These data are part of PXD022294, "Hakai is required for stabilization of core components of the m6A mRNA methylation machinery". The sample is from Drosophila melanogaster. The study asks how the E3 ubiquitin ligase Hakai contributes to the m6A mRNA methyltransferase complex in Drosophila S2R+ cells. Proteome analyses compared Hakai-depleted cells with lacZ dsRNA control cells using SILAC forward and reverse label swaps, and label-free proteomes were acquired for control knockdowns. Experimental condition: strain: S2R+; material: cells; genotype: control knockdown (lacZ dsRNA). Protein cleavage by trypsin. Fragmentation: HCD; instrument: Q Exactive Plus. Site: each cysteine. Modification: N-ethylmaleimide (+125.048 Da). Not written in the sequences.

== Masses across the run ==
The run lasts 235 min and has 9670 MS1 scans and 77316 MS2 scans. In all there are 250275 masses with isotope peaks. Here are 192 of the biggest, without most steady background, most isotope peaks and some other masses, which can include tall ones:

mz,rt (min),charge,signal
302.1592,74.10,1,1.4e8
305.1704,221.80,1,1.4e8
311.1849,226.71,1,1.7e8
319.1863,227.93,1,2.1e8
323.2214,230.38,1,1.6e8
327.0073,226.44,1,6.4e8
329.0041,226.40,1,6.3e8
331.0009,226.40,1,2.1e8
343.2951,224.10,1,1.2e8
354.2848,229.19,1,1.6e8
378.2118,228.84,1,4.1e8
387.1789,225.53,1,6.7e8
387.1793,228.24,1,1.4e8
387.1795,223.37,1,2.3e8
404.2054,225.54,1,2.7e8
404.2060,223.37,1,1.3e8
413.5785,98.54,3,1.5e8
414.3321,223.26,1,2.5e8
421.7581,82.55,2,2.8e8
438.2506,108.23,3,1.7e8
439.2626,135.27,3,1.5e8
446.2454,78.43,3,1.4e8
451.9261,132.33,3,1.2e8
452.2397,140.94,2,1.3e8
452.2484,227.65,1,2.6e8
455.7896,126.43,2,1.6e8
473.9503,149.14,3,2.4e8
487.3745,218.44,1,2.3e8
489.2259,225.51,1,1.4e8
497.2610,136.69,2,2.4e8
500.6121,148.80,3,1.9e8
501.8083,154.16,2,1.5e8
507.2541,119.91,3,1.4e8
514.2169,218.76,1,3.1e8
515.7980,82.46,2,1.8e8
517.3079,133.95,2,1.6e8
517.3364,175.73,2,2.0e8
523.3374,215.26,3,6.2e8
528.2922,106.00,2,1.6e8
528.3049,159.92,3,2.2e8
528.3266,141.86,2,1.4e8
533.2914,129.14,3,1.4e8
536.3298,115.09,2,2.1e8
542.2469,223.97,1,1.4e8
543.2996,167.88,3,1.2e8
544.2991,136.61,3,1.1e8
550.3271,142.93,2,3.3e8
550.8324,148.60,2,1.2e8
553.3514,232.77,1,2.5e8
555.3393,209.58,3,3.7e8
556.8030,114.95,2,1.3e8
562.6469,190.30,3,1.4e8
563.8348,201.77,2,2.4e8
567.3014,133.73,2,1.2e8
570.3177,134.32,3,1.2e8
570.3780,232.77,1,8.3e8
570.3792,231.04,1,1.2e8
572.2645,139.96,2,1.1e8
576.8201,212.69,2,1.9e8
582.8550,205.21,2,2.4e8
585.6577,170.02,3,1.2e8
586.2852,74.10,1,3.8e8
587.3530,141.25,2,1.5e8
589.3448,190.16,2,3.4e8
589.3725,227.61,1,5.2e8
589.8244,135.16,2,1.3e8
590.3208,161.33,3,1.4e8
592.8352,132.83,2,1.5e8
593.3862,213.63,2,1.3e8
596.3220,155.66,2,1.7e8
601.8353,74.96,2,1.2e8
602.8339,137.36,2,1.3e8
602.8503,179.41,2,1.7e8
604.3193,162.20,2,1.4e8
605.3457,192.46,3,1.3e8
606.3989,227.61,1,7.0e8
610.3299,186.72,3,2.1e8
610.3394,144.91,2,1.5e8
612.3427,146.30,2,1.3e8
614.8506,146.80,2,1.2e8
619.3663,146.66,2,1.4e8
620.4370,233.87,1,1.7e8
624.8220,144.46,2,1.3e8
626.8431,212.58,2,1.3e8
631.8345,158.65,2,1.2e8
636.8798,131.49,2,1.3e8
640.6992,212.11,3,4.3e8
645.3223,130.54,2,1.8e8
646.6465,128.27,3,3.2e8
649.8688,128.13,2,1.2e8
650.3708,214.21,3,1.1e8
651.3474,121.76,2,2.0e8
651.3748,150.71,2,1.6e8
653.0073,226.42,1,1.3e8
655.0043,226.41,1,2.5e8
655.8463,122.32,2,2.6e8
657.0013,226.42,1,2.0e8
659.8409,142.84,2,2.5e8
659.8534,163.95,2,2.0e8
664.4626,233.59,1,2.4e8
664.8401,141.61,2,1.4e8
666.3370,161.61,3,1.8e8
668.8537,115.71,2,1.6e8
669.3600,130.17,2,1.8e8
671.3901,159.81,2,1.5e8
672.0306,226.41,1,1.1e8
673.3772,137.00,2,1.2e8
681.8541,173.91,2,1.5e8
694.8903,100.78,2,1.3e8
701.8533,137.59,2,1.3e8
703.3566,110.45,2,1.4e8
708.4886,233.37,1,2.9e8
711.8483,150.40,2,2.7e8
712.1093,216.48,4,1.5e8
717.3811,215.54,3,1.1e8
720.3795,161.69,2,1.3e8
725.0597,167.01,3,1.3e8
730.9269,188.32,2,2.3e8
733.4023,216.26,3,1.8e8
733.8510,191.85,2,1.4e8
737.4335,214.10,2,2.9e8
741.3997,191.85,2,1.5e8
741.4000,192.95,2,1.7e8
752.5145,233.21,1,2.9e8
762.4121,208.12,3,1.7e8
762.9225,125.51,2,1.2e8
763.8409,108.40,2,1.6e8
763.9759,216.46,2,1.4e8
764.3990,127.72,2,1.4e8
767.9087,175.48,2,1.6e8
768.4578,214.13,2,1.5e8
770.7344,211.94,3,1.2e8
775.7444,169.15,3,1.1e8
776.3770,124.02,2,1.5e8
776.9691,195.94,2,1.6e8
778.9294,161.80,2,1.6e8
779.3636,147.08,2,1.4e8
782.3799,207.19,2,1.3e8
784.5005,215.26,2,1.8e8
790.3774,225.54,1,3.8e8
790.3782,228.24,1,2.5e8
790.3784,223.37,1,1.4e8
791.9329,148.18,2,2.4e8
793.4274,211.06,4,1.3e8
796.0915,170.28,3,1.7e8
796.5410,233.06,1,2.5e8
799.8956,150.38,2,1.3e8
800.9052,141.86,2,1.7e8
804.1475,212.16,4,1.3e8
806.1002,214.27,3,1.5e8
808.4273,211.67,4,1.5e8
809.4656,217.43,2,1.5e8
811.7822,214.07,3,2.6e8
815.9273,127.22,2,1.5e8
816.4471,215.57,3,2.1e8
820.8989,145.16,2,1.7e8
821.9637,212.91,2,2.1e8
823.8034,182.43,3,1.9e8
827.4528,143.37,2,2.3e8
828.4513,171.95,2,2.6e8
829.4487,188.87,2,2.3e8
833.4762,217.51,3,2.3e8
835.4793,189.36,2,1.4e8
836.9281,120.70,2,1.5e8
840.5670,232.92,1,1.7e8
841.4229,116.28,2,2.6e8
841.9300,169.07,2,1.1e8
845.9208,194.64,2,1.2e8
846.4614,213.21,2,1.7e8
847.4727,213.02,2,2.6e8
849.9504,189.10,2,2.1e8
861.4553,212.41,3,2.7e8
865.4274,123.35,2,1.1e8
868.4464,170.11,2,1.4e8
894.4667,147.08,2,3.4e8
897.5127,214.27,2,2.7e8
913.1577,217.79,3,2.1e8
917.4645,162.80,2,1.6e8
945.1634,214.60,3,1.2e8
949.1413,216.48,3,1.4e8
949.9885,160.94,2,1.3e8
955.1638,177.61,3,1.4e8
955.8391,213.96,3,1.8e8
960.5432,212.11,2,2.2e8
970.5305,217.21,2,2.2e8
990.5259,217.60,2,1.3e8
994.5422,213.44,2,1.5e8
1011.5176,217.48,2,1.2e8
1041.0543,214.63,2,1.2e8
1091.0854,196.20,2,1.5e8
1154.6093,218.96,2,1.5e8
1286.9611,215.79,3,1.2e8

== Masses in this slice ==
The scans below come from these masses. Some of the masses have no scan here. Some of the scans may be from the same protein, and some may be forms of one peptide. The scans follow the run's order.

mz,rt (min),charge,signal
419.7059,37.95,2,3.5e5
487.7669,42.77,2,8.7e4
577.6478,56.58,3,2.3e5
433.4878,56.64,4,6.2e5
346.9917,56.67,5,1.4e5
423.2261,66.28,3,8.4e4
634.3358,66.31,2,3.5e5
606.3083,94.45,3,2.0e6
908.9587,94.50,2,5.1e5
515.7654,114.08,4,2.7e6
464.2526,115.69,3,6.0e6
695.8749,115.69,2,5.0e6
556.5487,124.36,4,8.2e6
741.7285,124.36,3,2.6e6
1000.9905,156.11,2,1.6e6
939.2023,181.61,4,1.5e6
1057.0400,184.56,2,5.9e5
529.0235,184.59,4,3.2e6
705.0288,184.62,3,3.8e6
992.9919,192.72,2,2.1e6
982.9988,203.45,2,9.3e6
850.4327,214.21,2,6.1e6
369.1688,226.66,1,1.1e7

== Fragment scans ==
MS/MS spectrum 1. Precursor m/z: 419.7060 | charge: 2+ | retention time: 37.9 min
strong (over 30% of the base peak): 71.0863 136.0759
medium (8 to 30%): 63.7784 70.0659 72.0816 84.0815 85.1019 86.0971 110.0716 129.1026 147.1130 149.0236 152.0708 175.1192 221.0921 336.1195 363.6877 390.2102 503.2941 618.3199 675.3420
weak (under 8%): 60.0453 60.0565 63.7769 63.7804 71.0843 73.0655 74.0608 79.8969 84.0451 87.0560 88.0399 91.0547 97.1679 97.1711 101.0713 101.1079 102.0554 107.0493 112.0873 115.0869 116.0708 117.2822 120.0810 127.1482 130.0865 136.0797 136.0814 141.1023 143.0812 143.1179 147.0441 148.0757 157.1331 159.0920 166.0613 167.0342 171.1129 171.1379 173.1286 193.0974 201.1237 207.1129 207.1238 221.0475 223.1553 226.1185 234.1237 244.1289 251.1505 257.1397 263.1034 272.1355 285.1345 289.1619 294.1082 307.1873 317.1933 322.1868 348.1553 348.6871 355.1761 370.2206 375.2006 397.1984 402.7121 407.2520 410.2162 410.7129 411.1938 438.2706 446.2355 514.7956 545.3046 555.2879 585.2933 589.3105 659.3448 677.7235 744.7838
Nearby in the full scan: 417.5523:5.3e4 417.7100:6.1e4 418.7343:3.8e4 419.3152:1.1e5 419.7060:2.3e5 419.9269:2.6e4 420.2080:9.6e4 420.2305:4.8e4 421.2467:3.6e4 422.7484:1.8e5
Suggested sequence: YGDLTNR [secure]
Protein: Short stop, isoform H (shot, A1Z9J3)
Annotated peaks: 175.1192 [y1]; 289.1619 [y2]; 390.2102 [y3]; 503.2941 [y4]; 618.3199 [y5]; 675.3420 [y6]; 221.0921 [b2]; 336.1195 [b3]; 272.1355 [y2-NH3]; 193.0974 [a2]; 411.1938 [parent-NH3++]; 74.0608 [imm T]; 86.0971 [imm L/I]; 87.0560 [imm N]; 88.0399 [imm D]; 112.0873 [imm R-NH3]; 136.0759 [imm Y]

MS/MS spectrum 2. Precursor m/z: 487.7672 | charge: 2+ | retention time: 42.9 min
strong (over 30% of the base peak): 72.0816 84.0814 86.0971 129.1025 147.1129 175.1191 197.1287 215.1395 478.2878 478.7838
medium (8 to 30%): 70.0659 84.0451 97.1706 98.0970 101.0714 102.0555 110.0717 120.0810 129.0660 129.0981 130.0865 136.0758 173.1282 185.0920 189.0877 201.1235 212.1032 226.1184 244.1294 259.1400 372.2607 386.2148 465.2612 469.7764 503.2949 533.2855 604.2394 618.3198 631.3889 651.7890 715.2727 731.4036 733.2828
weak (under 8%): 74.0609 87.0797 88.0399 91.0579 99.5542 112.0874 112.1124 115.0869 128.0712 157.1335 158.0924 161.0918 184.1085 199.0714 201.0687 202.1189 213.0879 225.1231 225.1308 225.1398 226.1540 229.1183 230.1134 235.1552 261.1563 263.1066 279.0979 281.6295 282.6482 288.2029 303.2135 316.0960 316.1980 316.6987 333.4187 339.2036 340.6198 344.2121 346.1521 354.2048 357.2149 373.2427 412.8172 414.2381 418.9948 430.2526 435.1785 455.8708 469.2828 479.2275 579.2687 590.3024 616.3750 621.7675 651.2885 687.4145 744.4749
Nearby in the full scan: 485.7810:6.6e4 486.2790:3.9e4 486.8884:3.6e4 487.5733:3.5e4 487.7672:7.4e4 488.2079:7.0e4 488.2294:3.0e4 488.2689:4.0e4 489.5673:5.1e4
Suggested sequence: DKLDSLQR [favoured]
Protein: Short stop, isoform H (shot, A1Z9J3), if the peptide is right
Annotated peaks: 175.1191 [y1]; 503.2949 [y4]; 618.3198 [y5]; 731.4036 [y6]; 430.2526 [y7++]; 244.1294 [b2]; 357.2149 [b3]; 158.0924 [y1-NH3]; 226.1184 [b2-H2O]; 339.2036 [b3-H2O]; 88.0399 [a1]; 84.0451 [imm Q-NH3]; 84.0814 [imm K-NH3]; 86.0971 [imm L/I]; 101.0714 [imm Q]; 112.0874 [imm R-NH3]

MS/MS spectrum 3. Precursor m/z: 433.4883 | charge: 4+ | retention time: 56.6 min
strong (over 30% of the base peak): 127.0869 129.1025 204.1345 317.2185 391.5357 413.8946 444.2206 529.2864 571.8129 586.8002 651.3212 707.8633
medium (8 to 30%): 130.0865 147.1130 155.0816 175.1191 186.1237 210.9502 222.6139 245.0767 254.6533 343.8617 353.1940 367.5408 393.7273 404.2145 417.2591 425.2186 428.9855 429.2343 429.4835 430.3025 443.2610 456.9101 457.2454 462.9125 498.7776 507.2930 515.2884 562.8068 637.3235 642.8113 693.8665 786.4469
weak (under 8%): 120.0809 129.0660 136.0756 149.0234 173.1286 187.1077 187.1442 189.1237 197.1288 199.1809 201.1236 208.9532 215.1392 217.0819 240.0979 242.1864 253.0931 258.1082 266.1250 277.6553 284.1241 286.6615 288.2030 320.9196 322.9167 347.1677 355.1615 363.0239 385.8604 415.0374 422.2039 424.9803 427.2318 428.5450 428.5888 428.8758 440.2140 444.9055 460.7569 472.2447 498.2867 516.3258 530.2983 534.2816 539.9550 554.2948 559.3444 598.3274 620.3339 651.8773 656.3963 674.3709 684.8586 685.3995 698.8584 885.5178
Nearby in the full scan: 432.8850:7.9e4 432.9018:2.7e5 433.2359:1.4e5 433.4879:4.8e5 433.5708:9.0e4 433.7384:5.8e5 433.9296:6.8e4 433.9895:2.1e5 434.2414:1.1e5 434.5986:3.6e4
Suggested sequence: IREHDRLHDEILGK [secure]
Protein: Short stop, isoform H (shot, A1Z9J3)
Annotated peaks: 147.1130 [y1]; 204.1345 [y2]; 317.2185 [y3]; 430.3025 [y4]; 559.3444 [y5]; 674.3709 [y6]; 598.3274 [y10++]; 444.9055 [y11+++]; 539.9550 [y13+++]; 651.3212 [b5]; 404.2145 [b6++]; 460.7569 [b7++]; 529.2864 [b8++]; 353.1940 [b8+++]; 586.8002 [b9++]; 391.5357 [b9+++]; 707.8633 [b11++]; 472.2447 [b11+++]; 129.1025 [y1-H2O]; 130.0865 [y1-NH3]; 186.1237 [y2-H2O]; 187.1077 [y2-NH3]; 127.0869 [b2-NH3++]; 642.8113 [b10-NH3++]; 698.8584 [b11-H2O++]; 428.9855 [parent-H2O++++]; 429.2343 [parent-NH3++++]; 217.0819 [int. DE-CO]; 245.0767 [int. DE]; 253.0931 [int. HD]; 429.4835 [parent-NH3++++ M+1]

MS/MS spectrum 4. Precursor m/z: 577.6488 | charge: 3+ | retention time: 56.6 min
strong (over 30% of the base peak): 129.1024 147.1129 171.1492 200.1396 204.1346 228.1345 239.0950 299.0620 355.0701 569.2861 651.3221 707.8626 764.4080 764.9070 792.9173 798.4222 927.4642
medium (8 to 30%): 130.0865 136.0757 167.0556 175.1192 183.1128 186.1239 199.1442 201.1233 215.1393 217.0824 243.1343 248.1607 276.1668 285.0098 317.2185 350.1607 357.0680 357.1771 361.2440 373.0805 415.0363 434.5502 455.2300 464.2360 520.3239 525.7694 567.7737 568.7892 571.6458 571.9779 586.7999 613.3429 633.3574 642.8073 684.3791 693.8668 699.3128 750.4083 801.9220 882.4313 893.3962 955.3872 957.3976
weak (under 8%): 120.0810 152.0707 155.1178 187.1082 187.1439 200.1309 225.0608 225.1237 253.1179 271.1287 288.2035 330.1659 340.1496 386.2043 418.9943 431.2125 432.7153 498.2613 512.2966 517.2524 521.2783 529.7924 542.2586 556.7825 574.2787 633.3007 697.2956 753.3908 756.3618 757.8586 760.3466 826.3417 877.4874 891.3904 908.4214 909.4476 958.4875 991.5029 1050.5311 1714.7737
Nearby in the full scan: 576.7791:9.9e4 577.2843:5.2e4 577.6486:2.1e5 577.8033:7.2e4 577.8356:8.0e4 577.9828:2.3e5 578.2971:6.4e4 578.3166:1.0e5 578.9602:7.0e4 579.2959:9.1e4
Same neutral mass as scan 3, in a different charge state and at about the same time. Recurring here: scan 3's b5, b9++, b11++, y1, y2 and y3.
Suggested sequence: IREHDRLHDEILGK [probable]
Protein: Short stop, isoform H (shot, A1Z9J3)
Annotated peaks: 147.1129 [y1]; 204.1346 [y2]; 317.2185 [y3]; 651.3221 [b5]; 586.7999 [b9++]; 707.8626 [b11++]; 764.4080 [b12++]; 792.9173 [b13++]; 129.1024 [y1-H2O]; 130.0865 [y1-NH3]; 186.1239 [y2-H2O]; 187.1082 [y2-NH3]; 642.8073 [b10-NH3++]; 571.6458 [parent-H2O+++]; 571.9779 [parent-NH3+++]; 764.9070 [b12++ M+1]

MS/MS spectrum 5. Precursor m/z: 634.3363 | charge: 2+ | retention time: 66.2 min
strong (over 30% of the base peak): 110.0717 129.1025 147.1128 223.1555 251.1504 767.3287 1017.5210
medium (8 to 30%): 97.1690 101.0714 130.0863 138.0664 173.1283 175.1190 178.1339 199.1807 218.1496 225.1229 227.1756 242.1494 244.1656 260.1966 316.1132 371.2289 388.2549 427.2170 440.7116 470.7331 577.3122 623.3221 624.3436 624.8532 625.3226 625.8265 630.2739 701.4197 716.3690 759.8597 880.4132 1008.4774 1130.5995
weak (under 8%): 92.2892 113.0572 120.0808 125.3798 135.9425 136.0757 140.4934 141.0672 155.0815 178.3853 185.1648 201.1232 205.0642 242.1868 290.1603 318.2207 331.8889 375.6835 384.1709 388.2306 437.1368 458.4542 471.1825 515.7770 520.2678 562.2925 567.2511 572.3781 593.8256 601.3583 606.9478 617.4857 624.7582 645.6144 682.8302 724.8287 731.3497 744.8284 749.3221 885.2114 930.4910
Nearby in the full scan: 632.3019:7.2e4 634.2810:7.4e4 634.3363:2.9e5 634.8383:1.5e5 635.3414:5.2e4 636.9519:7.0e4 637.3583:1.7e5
Suggested sequence: HISNDEAIQLK [secure]
Protein: Short stop, isoform H (shot, A1Z9J3)
Annotated peaks: 147.1128 [y1]; 260.1966 [y2]; 388.2549 [y3]; 572.3781 [y5]; 701.4197 [y6]; 930.4910 [y8]; 1017.5210 [y9]; 1130.5995 [y10]; 251.1504 [b2]; 567.2511 [b5]; 767.3287 [b7]; 384.1709 [b7++]; 880.4132 [b8]; 440.7116 [b8++]; 1008.4774 [b9]; 129.1025 [y1-H2O]; 130.0863 [y1-NH3]; 242.1868 [y2-H2O]; 371.2289 [y3-NH3]; 749.3221 [b7-H2O]; 223.1555 [a2]; 625.3226 [parent-H2O++]; 625.8265 [parent-NH3++]; 173.1283 [int. IS-CO]; 201.1232 [int. IS]; 242.1494 [int. IQ]; 316.1132 [int. DEA]; 101.0714 [imm Q]; 110.0717 [imm H]

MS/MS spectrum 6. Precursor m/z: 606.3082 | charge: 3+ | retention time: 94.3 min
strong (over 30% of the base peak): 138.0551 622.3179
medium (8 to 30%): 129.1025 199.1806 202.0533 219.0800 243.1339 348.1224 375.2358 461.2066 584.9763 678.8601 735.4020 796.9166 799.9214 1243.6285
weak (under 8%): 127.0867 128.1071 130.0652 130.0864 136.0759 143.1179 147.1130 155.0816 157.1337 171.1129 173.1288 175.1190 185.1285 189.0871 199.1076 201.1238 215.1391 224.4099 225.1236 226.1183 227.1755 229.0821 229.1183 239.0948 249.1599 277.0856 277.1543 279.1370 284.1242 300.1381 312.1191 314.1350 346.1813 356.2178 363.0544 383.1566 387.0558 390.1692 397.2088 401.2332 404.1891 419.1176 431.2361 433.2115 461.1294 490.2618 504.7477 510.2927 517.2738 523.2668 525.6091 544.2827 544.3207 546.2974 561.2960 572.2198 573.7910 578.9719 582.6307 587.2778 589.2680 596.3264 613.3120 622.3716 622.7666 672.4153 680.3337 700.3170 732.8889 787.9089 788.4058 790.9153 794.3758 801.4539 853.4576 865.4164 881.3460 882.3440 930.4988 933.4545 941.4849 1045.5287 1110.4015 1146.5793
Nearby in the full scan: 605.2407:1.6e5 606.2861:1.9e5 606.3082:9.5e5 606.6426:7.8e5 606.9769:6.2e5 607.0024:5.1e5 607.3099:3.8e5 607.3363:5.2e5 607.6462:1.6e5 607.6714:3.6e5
Suggested sequence: AM[+15.9949]ELIPTDEEKIQQR [secure]
Protein: Short stop, isoform H (shot, A1Z9J3)
Annotated peaks: 175.1190 [y1]; 431.2361 [y3]; 544.3207 [y4]; 672.4153 [y5]; 801.4539 [y6]; 401.2332 [y6++]; 930.4988 [y7]; 1045.5287 [y8]; 523.2668 [y8++]; 1146.5793 [y9]; 573.7910 [y9++]; 1243.6285 [y10]; 622.3179 [y10++]; 678.8601 [y11++]; 735.4020 [y12++]; 799.9214 [y13++]; 582.6307 [y14+++]; 219.0800 [b2]; 348.1224 [b3]; 461.2066 [b4]; 613.3120 [y10-H2O++]; 790.9153 [y13-H2O++]; 155.0816 [b2-CH4SO]; 284.1242 [b3-CH4SO]; 397.2088 [b4-CH4SO]; 510.2927 [b5-CH4SO]; 433.2115 [a4]; 584.9763 [parent-CH4SO+++]; 171.1129 [int. PT-CO]; 199.1076 [int. PT]; 199.1806 [int. LI-CO]; 215.1391 [int. EL-CO]; 225.1236 [int. EL-H2O]; 227.1755 [int. LI]; 243.1339 [int. EL]; 277.0856 [int. M[+15.9949]E]; 314.1350 [int. PTD]; 356.2178 [int. ELI]; 390.1692 [int. M[+15.9949]EL]; 572.2198 [int. PTDEE]; 700.3170 [int. PTDEEK]

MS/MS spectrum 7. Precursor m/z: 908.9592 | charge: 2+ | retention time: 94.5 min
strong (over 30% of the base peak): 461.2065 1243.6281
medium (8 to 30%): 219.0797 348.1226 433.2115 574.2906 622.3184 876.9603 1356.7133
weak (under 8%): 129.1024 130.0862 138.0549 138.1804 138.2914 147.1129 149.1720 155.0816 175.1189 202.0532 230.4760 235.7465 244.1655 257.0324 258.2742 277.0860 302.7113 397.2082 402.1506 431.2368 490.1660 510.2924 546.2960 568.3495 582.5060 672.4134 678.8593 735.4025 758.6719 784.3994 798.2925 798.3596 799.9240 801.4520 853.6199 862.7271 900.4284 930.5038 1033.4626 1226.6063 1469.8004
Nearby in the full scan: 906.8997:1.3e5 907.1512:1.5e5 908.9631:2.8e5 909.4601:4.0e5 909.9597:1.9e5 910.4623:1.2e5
The same neutral mass as scan 6, at another charge and at about the same time. Shared peaks include scan 6's y5, y6, y7, y10, y10++, y11++, y12++ and y13++.
Suggested sequence: AM[+15.9949]ELIPTDEEKIQQR [secure]
Protein: Short stop, isoform H (shot, A1Z9J3)
Annotated peaks: 175.1189 [y1]; 431.2368 [y3]; 672.4134 [y5]; 801.4520 [y6]; 930.5038 [y7]; 1243.6281 [y10]; 622.3184 [y10++]; 1356.7133 [y11]; 678.8593 [y11++]; 1469.8004 [y12]; 735.4025 [y12++]; 799.9240 [y13++]; 219.0797 [b2]; 348.1226 [b3]; 461.2065 [b4]; 574.2906 [b5]; 1226.6063 [y10-NH3]; 155.0816 [b2-CH4SO]; 397.2082 [b4-CH4SO]; 510.2924 [b5-CH4SO]; 433.2115 [a4]; 546.2960 [a5]; 876.9603 [parent-CH4SO++]; 277.0860 [int. M[+15.9949]E]

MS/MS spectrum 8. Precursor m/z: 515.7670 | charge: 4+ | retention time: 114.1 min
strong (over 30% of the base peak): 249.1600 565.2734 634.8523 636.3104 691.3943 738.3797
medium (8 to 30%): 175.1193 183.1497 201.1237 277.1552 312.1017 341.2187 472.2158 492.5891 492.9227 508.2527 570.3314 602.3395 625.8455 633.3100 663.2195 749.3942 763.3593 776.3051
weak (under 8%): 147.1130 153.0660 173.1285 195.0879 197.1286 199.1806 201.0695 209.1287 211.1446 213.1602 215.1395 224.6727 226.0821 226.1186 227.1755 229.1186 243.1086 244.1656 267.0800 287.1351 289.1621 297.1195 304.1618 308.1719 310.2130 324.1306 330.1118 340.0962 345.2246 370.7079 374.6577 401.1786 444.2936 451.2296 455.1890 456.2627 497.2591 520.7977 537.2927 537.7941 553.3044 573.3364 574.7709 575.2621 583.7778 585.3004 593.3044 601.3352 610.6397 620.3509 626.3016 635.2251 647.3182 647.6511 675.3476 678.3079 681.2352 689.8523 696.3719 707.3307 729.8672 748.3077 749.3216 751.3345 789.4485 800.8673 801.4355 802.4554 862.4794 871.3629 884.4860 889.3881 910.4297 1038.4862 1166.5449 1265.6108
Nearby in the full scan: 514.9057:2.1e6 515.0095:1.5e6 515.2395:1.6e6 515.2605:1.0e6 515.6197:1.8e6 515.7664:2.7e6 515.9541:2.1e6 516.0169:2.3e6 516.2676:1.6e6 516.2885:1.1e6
Suggested sequence: SAQNALPLVQQFHEAHNR [secure]
Protein: Short stop, isoform H (shot, A1Z9J3)
Annotated peaks: 175.1193 [y1]; 289.1621 [y2]; 497.2591 [y4]; 626.3016 [y5]; 763.3593 [y6]; 910.4297 [y7]; 1038.4862 [y8]; 1166.5449 [y9]; 583.7778 [y9++]; 1265.6108 [y10]; 633.3100 [y10++]; 689.8523 [y11++]; 738.3797 [y12++]; 492.5891 [y12+++]; 287.1351 [b3]; 401.1786 [b4]; 472.2158 [b5]; 585.3004 [b6]; 574.7709 [y9-H2O++]; 575.2621 [y9-NH3++]; 729.8672 [y12-NH3++]; 455.1890 [b5-NH3]; 310.2130 [int. PLV]; 341.2187 [int. LVQ]; 492.9227 [y12+++ M+1]
Probably co-isolated: YLEVRPVDEVAVR [z=3] - 277.1552 [b2]; 345.2246 [y3]; 444.2936 [y4]; 573.3364 [y5]; 884.4860 [y8]

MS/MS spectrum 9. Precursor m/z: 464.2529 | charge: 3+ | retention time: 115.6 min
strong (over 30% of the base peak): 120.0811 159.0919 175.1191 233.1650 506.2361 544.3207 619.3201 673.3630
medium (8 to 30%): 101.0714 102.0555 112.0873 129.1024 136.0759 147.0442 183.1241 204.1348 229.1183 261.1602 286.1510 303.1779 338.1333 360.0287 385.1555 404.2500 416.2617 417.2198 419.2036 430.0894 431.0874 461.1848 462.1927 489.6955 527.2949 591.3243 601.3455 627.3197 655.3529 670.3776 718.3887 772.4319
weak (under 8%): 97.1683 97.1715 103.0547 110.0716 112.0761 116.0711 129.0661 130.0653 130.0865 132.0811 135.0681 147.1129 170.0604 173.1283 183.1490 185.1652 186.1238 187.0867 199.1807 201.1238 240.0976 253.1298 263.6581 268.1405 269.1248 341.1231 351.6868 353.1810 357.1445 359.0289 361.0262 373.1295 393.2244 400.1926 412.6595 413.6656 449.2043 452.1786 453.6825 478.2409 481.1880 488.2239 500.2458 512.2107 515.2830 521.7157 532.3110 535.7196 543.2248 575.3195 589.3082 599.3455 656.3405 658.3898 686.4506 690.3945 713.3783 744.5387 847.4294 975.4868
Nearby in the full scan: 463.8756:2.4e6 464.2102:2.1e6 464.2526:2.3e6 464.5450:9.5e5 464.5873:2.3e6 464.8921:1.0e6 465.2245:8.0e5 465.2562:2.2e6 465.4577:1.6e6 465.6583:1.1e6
Suggested sequence: RFDSIVEQIQR [secure]
Protein: Short stop, isoform H (shot, A1Z9J3)
Annotated peaks: 175.1191 [y1]; 303.1779 [y2]; 416.2617 [y3]; 544.3207 [y4]; 673.3630 [y5]; 772.4319 [y6]; 419.2036 [b3]; 506.2361 [b4]; 619.3201 [b5]; 718.3887 [b6]; 847.4294 [b7]; 975.4868 [b8]; 286.1510 [y2-NH3]; 527.2949 [y4-NH3]; 655.3529 [y5-H2O]; 656.3405 [y5-NH3]; 488.2239 [b4-H2O]; 478.2409 [a4]; 591.3243 [a5]; 690.3945 [a6]; 173.1283 [int. SI-CO]; 201.1238 [int. SI]; 229.1183 [int. VE]; 101.0714 [imm Q]; 102.0555 [imm E]; 112.0873 [imm R-NH3]; 120.0811 [imm F]

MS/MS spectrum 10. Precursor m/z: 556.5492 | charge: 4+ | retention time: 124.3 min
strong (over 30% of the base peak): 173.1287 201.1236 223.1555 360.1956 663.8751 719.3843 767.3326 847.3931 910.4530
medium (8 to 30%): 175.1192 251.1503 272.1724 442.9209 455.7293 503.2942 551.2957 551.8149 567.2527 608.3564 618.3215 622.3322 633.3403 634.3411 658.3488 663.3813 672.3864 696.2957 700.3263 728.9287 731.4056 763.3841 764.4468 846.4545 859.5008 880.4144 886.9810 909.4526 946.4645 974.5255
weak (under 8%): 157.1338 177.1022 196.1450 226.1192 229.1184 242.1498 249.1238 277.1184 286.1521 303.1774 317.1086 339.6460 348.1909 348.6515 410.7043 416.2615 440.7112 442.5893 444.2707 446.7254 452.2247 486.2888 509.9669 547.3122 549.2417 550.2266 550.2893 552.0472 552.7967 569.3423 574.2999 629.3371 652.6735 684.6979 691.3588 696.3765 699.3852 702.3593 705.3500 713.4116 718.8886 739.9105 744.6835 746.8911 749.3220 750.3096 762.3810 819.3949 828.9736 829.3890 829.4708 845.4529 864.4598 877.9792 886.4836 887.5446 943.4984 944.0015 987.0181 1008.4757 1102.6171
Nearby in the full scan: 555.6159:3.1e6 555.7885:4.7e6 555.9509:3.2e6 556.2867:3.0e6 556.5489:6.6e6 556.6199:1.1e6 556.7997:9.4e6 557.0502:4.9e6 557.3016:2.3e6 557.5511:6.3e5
Against scan 5, the neutral mass is about 955.51 Da heavier. Recurring here: that scan's b2, b5, b7, b8, b8++ and b9. Moved by the same mass: scan 5's y1 to 1102.6171 (y9 here).
Suggested sequence: HISNDEAIQLKDKLDSLQR [secure]
Protein: Short stop, isoform H (shot, A1Z9J3)
Annotated peaks: 175.1192 [y1]; 303.1774 [y2]; 416.2615 [y3]; 503.2942 [y4]; 618.3215 [y5]; 731.4056 [y6]; 859.5008 [y7]; 974.5255 [y8]; 1102.6171 [y9]; 551.8149 [y9++]; 608.3564 [y10++]; 672.3864 [y11++]; 728.9287 [y12++]; 486.2888 [y12+++]; 764.4468 [y13++]; 509.9669 [y13+++]; 828.9736 [y14++]; 886.4836 [y15++]; 943.4984 [y16++]; 629.3371 [y16+++]; 987.0181 [y17++]; 658.3488 [y17+++]; 251.1503 [b2]; 452.2247 [b4]; 567.2527 [b5]; 696.2957 [b6]; 348.6515 [b6++]; 767.3326 [b7]; 880.4144 [b8]; 440.7112 [b8++]; 1008.4757 [b9]; 746.8911 [b13++]; 574.2999 [b15+++]; 286.1521 [y2-NH3]; 663.3813 [y11-H2O++]; 663.8751 [y11-NH3++]; 549.2417 [b5-H2O]; 550.2266 [b5-NH3]; 339.6460 [b6-H2O++]; 749.3220 [b7-H2O]; 750.3096 [b7-NH3]; 223.1555 [a2]; 552.0472 [parent-H2O++++]; 173.1287 [int. IS-CO]; 201.1236 [int. IS]; 229.1184 [int. LD]; 242.1498 [int. IQ]; 317.1086 [int. SND]; 829.4708 [y14++ M+1]; 886.9810 [y15++ M+1]; 944.0015 [y16++ M+1]

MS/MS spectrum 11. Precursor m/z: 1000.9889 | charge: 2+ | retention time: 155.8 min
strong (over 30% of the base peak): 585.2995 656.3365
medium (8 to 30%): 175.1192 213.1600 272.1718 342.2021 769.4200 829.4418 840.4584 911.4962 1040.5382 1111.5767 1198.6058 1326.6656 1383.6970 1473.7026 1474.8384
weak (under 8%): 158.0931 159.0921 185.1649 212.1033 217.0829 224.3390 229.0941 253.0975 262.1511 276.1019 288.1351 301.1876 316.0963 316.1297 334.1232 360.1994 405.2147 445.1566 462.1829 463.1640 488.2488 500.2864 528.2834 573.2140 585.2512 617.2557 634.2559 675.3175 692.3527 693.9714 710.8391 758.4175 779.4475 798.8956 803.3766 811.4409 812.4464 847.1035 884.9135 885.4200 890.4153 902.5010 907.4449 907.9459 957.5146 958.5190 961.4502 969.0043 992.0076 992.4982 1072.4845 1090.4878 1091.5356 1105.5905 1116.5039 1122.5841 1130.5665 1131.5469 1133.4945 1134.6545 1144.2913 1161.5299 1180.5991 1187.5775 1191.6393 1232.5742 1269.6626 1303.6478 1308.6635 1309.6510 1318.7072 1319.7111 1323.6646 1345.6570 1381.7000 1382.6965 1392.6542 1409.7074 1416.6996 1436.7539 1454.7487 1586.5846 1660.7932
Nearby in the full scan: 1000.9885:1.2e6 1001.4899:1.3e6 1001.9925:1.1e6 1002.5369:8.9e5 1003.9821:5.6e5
Suggested sequence: LVEWM[+15.9949]QSAEAALAPSEPR [secure]
Protein: Short stop, isoform H (shot, A1Z9J3)
Annotated peaks: 175.1192 [y1]; 272.1718 [y2]; 488.2488 [y4]; 585.2995 [y5]; 656.3365 [y6]; 769.4200 [y7]; 840.4584 [y8]; 911.4962 [y9]; 1040.5382 [y10]; 1111.5767 [y11]; 1198.6058 [y12]; 1326.6656 [y13]; 1473.7026 [y14]; 213.1600 [b2]; 342.2021 [b3]; 528.2834 [b4]; 675.3175 [b5]; 803.3766 [b6]; 890.4153 [b7]; 961.4502 [b8]; 1090.4878 [b9]; 1161.5299 [b10]; 1232.5742 [b11]; 1345.6570 [b12]; 158.0931 [y1-NH3]; 1180.5991 [y12-H2O]; 1308.6635 [y13-H2O]; 1309.6510 [y13-NH3]; 1409.7074 [y14-CH4SO]; 1072.4845 [b9-H2O]; 185.1649 [a2]; 500.2864 [a4]; 217.0829 [int. SE]; 276.1019 [int. M[+15.9949]Q]; 288.1351 [int. EW-CO]; 316.1297 [int. EW]; 334.1232 [int. WM[+15.9949]]; 445.1566 [int. EWM[+15.9949]-H2O]; 462.1829 [int. WM[+15.9949]Q]; 463.1640 [int. EWM[+15.9949]]; 159.0921 [imm W]

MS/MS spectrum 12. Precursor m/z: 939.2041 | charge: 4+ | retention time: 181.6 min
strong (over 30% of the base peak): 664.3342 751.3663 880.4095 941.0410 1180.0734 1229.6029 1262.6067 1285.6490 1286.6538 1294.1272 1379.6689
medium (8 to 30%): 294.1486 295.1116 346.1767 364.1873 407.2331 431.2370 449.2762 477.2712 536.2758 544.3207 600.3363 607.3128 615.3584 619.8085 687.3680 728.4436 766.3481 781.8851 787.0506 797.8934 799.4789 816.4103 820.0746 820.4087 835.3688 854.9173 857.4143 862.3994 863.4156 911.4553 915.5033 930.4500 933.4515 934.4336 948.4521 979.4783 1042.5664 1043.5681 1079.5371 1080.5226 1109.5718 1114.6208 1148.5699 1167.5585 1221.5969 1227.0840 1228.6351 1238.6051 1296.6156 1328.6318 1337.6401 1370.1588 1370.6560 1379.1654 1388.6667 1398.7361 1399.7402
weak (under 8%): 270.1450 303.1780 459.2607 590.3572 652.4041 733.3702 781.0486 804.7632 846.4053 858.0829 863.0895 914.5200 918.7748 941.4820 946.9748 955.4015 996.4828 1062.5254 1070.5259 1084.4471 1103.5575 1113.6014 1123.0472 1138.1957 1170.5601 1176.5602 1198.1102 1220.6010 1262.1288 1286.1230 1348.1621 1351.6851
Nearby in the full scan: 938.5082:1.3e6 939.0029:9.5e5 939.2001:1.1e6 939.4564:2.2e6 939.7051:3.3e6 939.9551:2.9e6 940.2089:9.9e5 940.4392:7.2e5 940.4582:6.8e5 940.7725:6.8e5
Suggested sequence: LLEQM[+15.9949]DHLLELNENIAGHASNVESTVESGAELM[+15.9949]K [secure]
Protein: Short stop, isoform H (shot, A1Z9J3)
Annotated peaks: 294.1486 [y2]; 407.2331 [y3]; 536.2758 [y4]; 607.3128 [y5]; 664.3342 [y6]; 751.3663 [y7]; 880.4095 [y8]; 979.4783 [y9]; 1080.5226 [y10]; 1167.5585 [y11]; 1379.6689 [y26++]; 996.4828 [b8]; 1109.5718 [b9]; 1238.6051 [b10]; 619.8085 [b10++]; 1351.6851 [b11]; 733.3702 [b12++]; 797.8934 [b13++]; 854.9173 [b14++]; 911.4553 [b15++]; 946.9748 [b16++]; 1079.5371 [b19++]; 1123.0472 [b20++]; 1180.0734 [b21++]; 787.0506 [b21+++]; 1229.6029 [b22++]; 820.0746 [b22+++]; 1294.1272 [b23++]; 863.0895 [b23+++]; 1337.6401 [b24++]; 600.3363 [y6-CH4SO]; 687.3680 [y7-CH4SO]; 816.4103 [y8-CH4SO]; 862.3994 [y8-H2O]; 1103.5575 [y11-CH4SO]; 1370.6560 [y26-H2O++]; 1220.6010 [b10-H2O]; 846.4053 [b14-NH3++]; 1070.5259 [b19-H2O++]; 1328.6318 [b24-H2O++]; 1379.1654 [b25-H2O++]; 820.4087 [b22+++ M+1]; 1221.5969 [b10-H2O M+1]
Probably co-isolated: LSYLLGDAQDALAIQQR [z=2] - 303.1780 [y2]; 364.1873 [b3]; 431.2370 [y3]; 477.2712 [b4]; 544.3207 [y4]; 590.3572 [b5]; 615.3584 [y5]; 728.4436 [y6]; 799.4789 [y7]; 1042.5664 [y9]; 1113.6014 [y10]; 1228.6351 [y11]; 1285.6490 [y12]; 1398.7361 [y13]

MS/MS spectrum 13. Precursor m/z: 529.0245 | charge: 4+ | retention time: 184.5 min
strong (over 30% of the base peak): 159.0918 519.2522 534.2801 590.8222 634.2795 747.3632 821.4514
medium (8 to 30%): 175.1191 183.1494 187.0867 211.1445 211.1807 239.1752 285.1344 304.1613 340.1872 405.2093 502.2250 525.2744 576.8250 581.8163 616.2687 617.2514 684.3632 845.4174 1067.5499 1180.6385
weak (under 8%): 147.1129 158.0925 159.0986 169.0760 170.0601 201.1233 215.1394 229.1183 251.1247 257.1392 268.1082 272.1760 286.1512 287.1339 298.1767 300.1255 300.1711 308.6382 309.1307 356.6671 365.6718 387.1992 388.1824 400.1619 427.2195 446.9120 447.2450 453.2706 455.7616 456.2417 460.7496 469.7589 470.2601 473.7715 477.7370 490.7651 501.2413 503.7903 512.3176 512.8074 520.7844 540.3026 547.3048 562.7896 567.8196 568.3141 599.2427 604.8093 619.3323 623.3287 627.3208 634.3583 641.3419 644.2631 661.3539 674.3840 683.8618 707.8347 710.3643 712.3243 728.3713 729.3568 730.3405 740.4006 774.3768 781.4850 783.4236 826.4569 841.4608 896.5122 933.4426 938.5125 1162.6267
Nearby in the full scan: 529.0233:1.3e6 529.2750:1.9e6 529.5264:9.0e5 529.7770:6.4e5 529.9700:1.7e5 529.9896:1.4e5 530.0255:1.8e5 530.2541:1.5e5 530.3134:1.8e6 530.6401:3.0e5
Suggested sequence: FHDKISPLELWLDNTER [secure]
Protein: Short stop, isoform H (shot, A1Z9J3)
Annotated peaks: 175.1191 [y1]; 304.1613 [y2]; 405.2093 [y3]; 519.2522 [y4]; 634.2795 [y5]; 747.3632 [y6]; 933.4426 [y7]; 285.1344 [b2]; 400.1619 [b3]; 641.3419 [b5]; 728.3713 [b6]; 938.5125 [b8]; 469.7589 [b8++]; 1067.5499 [b9]; 534.2801 [b9++]; 1180.6385 [b10]; 590.8222 [b10++]; 683.8618 [b11++]; 456.2417 [b11+++]; 740.4006 [b12++]; 158.0925 [y1-NH3]; 286.1512 [y2-H2O]; 287.1339 [y2-NH3]; 387.1992 [y3-H2O]; 388.1824 [y3-NH3]; 501.2413 [y4-H2O]; 502.2250 [y4-NH3]; 251.1247 [y4-H2O++]; 616.2687 [y5-H2O]; 617.2514 [y5-NH3]; 308.6382 [y5-H2O++]; 309.1307 [y5-NH3++]; 729.3568 [y6-H2O]; 730.3405 [y6-NH3]; 365.6718 [y6-NH3++]; 623.3287 [b5-H2O]; 710.3643 [b6-H2O]; 460.7496 [b8-H2O++]; 525.2744 [b9-H2O++]; 1162.6267 [b10-H2O]; 581.8163 [b10-H2O++]; 257.1392 [a2]; 183.1494 [int. PL-CO]; 201.1233 [int. IS]; 211.1445 [int. PL]; 229.1183 [int. LD]; 272.1760 [int. LW-CO]; 298.1767 [int. ISP]; 300.1711 [int. LW]; 340.1872 [int. PLE]; 427.2195 [int. SPLE]; 453.2706 [int. PLEL]; 159.0918 [imm W]; 684.3632 [b11++ M+1]

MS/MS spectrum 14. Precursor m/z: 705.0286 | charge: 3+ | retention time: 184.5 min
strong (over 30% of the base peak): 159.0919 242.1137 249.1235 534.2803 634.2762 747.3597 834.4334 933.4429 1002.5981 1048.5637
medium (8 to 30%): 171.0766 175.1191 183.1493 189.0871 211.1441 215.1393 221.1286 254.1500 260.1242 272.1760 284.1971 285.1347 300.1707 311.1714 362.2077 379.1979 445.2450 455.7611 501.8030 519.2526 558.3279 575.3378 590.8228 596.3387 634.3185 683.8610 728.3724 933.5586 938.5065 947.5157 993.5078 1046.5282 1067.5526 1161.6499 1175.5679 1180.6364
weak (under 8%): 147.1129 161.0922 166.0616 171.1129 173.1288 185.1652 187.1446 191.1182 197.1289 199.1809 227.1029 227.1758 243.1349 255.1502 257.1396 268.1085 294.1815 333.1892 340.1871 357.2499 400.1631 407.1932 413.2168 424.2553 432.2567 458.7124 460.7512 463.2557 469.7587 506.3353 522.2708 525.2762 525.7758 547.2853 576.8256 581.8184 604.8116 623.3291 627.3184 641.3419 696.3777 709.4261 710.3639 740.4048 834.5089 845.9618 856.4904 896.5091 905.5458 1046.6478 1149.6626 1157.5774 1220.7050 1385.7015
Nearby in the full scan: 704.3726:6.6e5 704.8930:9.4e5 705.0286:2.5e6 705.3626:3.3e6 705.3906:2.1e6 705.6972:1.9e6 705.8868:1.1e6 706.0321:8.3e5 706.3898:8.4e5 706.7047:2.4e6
The same neutral mass as scan 13, at another charge and at about the same time. The peaks in common include that scan's b10++, b11++, b12++, y1, y4, y5, y6 and y7.
Suggested sequence: FHDKISPLELWLDNTER [secure]
Protein: Short stop, isoform H (shot, A1Z9J3)
Annotated peaks: 175.1191 [y1]; 519.2526 [y4]; 634.2762 [y5]; 747.3597 [y6]; 933.4429 [y7]; 1046.5282 [y8]; 1175.5679 [y9]; 1385.7015 [y11]; 285.1347 [b2]; 400.1631 [b3]; 641.3419 [b5]; 728.3724 [b6]; 413.2168 [b7++]; 938.5065 [b8]; 469.7587 [b8++]; 1067.5526 [b9]; 534.2803 [b9++]; 1180.6364 [b10]; 590.8228 [b10++]; 683.8610 [b11++]; 740.4048 [b12++]; 458.7124 [y7-NH3++]; 623.3291 [b5-H2O]; 710.3639 [b6-H2O]; 460.7512 [b8-H2O++]; 525.2762 [b9-H2O++]; 581.8184 [b10-H2O++]; 257.1396 [a2]; 183.1493 [int. PL-CO]; 211.1441 [int. PL]; 215.1393 [int. LE-CO]; 243.1349 [int. LE]; 272.1760 [int. LW-CO]; 300.1707 [int. LW]; 340.1871 [int. PLE]; 159.0919 [imm W]; 525.7758 [b9-H2O++ M+1]
Probably co-isolated: TSAFPASQLVIFK [z=2] - 147.1129 [y1]; 189.0871 [b2]; 260.1242 [b3]; 294.1815 [y2]; 407.1932 [b4]; 506.3353 [y4]; 834.5089 [y7]; 905.5458 [y8]; 1002.5981 [y9]; 1149.6626 [y10]; 1220.7050 [y11]

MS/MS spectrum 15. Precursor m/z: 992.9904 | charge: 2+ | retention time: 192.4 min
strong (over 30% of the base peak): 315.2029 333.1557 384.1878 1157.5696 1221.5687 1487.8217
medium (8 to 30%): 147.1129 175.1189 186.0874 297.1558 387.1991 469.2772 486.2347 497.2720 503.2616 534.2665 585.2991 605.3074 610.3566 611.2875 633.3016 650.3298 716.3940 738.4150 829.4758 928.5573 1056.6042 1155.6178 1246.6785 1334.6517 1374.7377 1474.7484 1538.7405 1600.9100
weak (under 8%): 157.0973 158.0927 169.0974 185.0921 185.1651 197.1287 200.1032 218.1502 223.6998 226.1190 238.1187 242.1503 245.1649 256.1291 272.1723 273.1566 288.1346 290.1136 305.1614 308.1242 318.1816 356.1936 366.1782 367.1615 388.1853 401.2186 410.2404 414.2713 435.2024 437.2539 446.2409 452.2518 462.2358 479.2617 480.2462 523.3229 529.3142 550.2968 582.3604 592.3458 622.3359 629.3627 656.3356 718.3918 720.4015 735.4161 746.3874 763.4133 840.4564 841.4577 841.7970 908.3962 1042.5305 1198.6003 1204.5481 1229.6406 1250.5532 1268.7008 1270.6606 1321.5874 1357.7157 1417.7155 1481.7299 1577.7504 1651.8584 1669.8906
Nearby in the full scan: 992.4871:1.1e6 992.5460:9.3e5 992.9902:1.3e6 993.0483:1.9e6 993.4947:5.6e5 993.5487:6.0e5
Suggested sequence: NAFLGFIPNNQAM[+15.9949]FVER via the M+1 peak [probable]
Annotated peaks: 175.1189 [y1]; 550.2968 [y4]; 1221.5687 [y10]; 611.2875 [y10++]; 1334.6517 [y11]; 1481.7299 [y12]; 1538.7405 [y13]; 186.0874 [b2]; 333.1557 [b3]; 446.2409 [b4]; 503.2616 [b5]; 650.3298 [b6]; 763.4133 [b7]; 1157.5696 [y10-CH4SO]; 1204.5481 [y10-NH3]; 1270.6606 [y11-CH4SO]; 1417.7155 [y12-CH4SO]; 1474.7484 [y13-CH4SO]; 486.2347 [b5-NH3]; 633.3016 [b6-NH3]; 746.3874 [b7-NH3]; 1198.6003 [b11-H2O]; 158.0927 [a2]; 305.1614 [a3]; 622.3359 [a6]; 735.4161 [a7]; 318.1816 [int. FLG]

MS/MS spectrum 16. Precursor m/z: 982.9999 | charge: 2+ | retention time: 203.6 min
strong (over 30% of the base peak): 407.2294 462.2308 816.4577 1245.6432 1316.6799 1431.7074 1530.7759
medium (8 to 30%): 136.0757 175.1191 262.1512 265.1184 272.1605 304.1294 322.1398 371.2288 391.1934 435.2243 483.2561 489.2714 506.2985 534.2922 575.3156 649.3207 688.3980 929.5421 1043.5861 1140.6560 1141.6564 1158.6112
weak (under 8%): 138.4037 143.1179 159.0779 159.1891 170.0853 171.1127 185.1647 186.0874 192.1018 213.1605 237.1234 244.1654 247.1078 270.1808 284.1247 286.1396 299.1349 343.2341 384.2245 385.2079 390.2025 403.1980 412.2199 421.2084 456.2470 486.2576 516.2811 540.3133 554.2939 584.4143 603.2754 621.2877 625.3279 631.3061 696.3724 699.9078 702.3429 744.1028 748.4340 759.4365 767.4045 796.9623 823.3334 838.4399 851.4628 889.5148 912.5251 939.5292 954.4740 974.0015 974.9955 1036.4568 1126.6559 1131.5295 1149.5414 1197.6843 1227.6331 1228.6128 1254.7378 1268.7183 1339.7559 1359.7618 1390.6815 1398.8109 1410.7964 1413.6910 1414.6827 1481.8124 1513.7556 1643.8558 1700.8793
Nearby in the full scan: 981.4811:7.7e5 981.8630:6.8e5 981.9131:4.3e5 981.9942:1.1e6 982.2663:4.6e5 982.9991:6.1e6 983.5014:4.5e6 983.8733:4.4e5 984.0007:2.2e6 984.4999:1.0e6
Suggested sequence: YTGLVDASDNIGALLAESR [secure]
Protein: Short stop, isoform H (shot, A1Z9J3)
Annotated peaks: 175.1191 [y1]; 262.1512 [y2]; 391.1934 [y3]; 462.2308 [y4]; 575.3156 [y5]; 688.3980 [y6]; 759.4365 [y7]; 816.4577 [y8]; 929.5421 [y9]; 1043.5861 [y10]; 1158.6112 [y11]; 1245.6432 [y12]; 1316.6799 [y13]; 1431.7074 [y14]; 1530.7759 [y15]; 1643.8558 [y16]; 1700.8793 [y17]; 265.1184 [b2]; 322.1398 [b3]; 435.2243 [b4]; 534.2922 [b5]; 649.3207 [b6]; 1036.4568 [b10]; 1149.5414 [b11]; 1390.6815 [b14]; 1227.6331 [y12-H2O]; 1228.6128 [y12-NH3]; 1413.6910 [y14-H2O]; 1414.6827 [y14-NH3]; 1513.7556 [y15-NH3]; 247.1078 [b2-H2O]; 304.1294 [b3-H2O]; 516.2811 [b5-H2O]; 631.3061 [b6-H2O]; 702.3429 [b7-H2O]; 1131.5295 [b11-H2O]; 237.1234 [a2]; 407.2294 [a4]; 506.2985 [a5]; 974.0015 [parent-H2O++]; 143.1179 [int. GL-CO]; 159.0779 [int. TG]; 171.1127 [int. GL]; 185.1647 [int. LV-CO]; 213.1605 [int. LV]; 270.1808 [int. GLV]; 272.1605 [int. TGL]; 286.1396 [int. VDA]; 371.2288 [int. TGLV]; 385.2079 [int. GLVD]; 136.0757 [imm Y]

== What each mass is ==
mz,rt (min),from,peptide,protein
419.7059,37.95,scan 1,YGDLTNR,shot
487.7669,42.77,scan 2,DKLDSLQR (uncertain),"shot, if the peptide is right"
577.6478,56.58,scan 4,IREHDRLHDEILGK,shot
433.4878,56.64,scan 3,IREHDRLHDEILGK,shot
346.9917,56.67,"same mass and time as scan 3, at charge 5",IREHDRLHDEILGK,shot
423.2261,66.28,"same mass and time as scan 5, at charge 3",HISNDEAIQLK,shot
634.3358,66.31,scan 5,HISNDEAIQLK,shot
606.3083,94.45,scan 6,AM[+15.9949]ELIPTDEEKIQQR,shot
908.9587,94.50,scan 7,AM[+15.9949]ELIPTDEEKIQQR,shot
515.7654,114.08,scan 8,SAQNALPLVQQFHEAHNR,shot
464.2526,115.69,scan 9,RFDSIVEQIQR,shot
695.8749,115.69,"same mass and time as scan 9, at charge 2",RFDSIVEQIQR,shot
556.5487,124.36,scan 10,HISNDEAIQLKDKLDSLQR,shot
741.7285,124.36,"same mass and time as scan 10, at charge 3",HISNDEAIQLKDKLDSLQR,shot
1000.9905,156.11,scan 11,LVEWM[+15.9949]QSAEAALAPSEPR,shot
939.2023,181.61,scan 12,LLEQM[+15.9949]DHLLELNENIAGHASNVESTVESGAELM[+15.9949]K,shot
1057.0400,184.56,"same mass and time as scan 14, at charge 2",FHDKISPLELWLDNTER,shot
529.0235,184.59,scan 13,FHDKISPLELWLDNTER,shot
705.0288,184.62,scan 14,FHDKISPLELWLDNTER,shot
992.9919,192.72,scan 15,NAFLGFIPNNQAM[+15.9949]FVER via the M+1 peak,-
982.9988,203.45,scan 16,YTGLVDASDNIGALLAESR,shot
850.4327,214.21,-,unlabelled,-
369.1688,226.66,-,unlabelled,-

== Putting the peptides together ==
- Scans 1, 3, 4, 5, 6, 7, 8, 9, 10, 11, 12, 13, 14 and 16: 11 peptides of Short stop, isoform H (shot, A1Z9J3). These scans cover residues 6666-6682, 6686-6714, 6751-6769, 6806-6858, 6860-6866, 6873-6908 and 6958-6968 of its 8805 residues. Scan 2 may belong here too.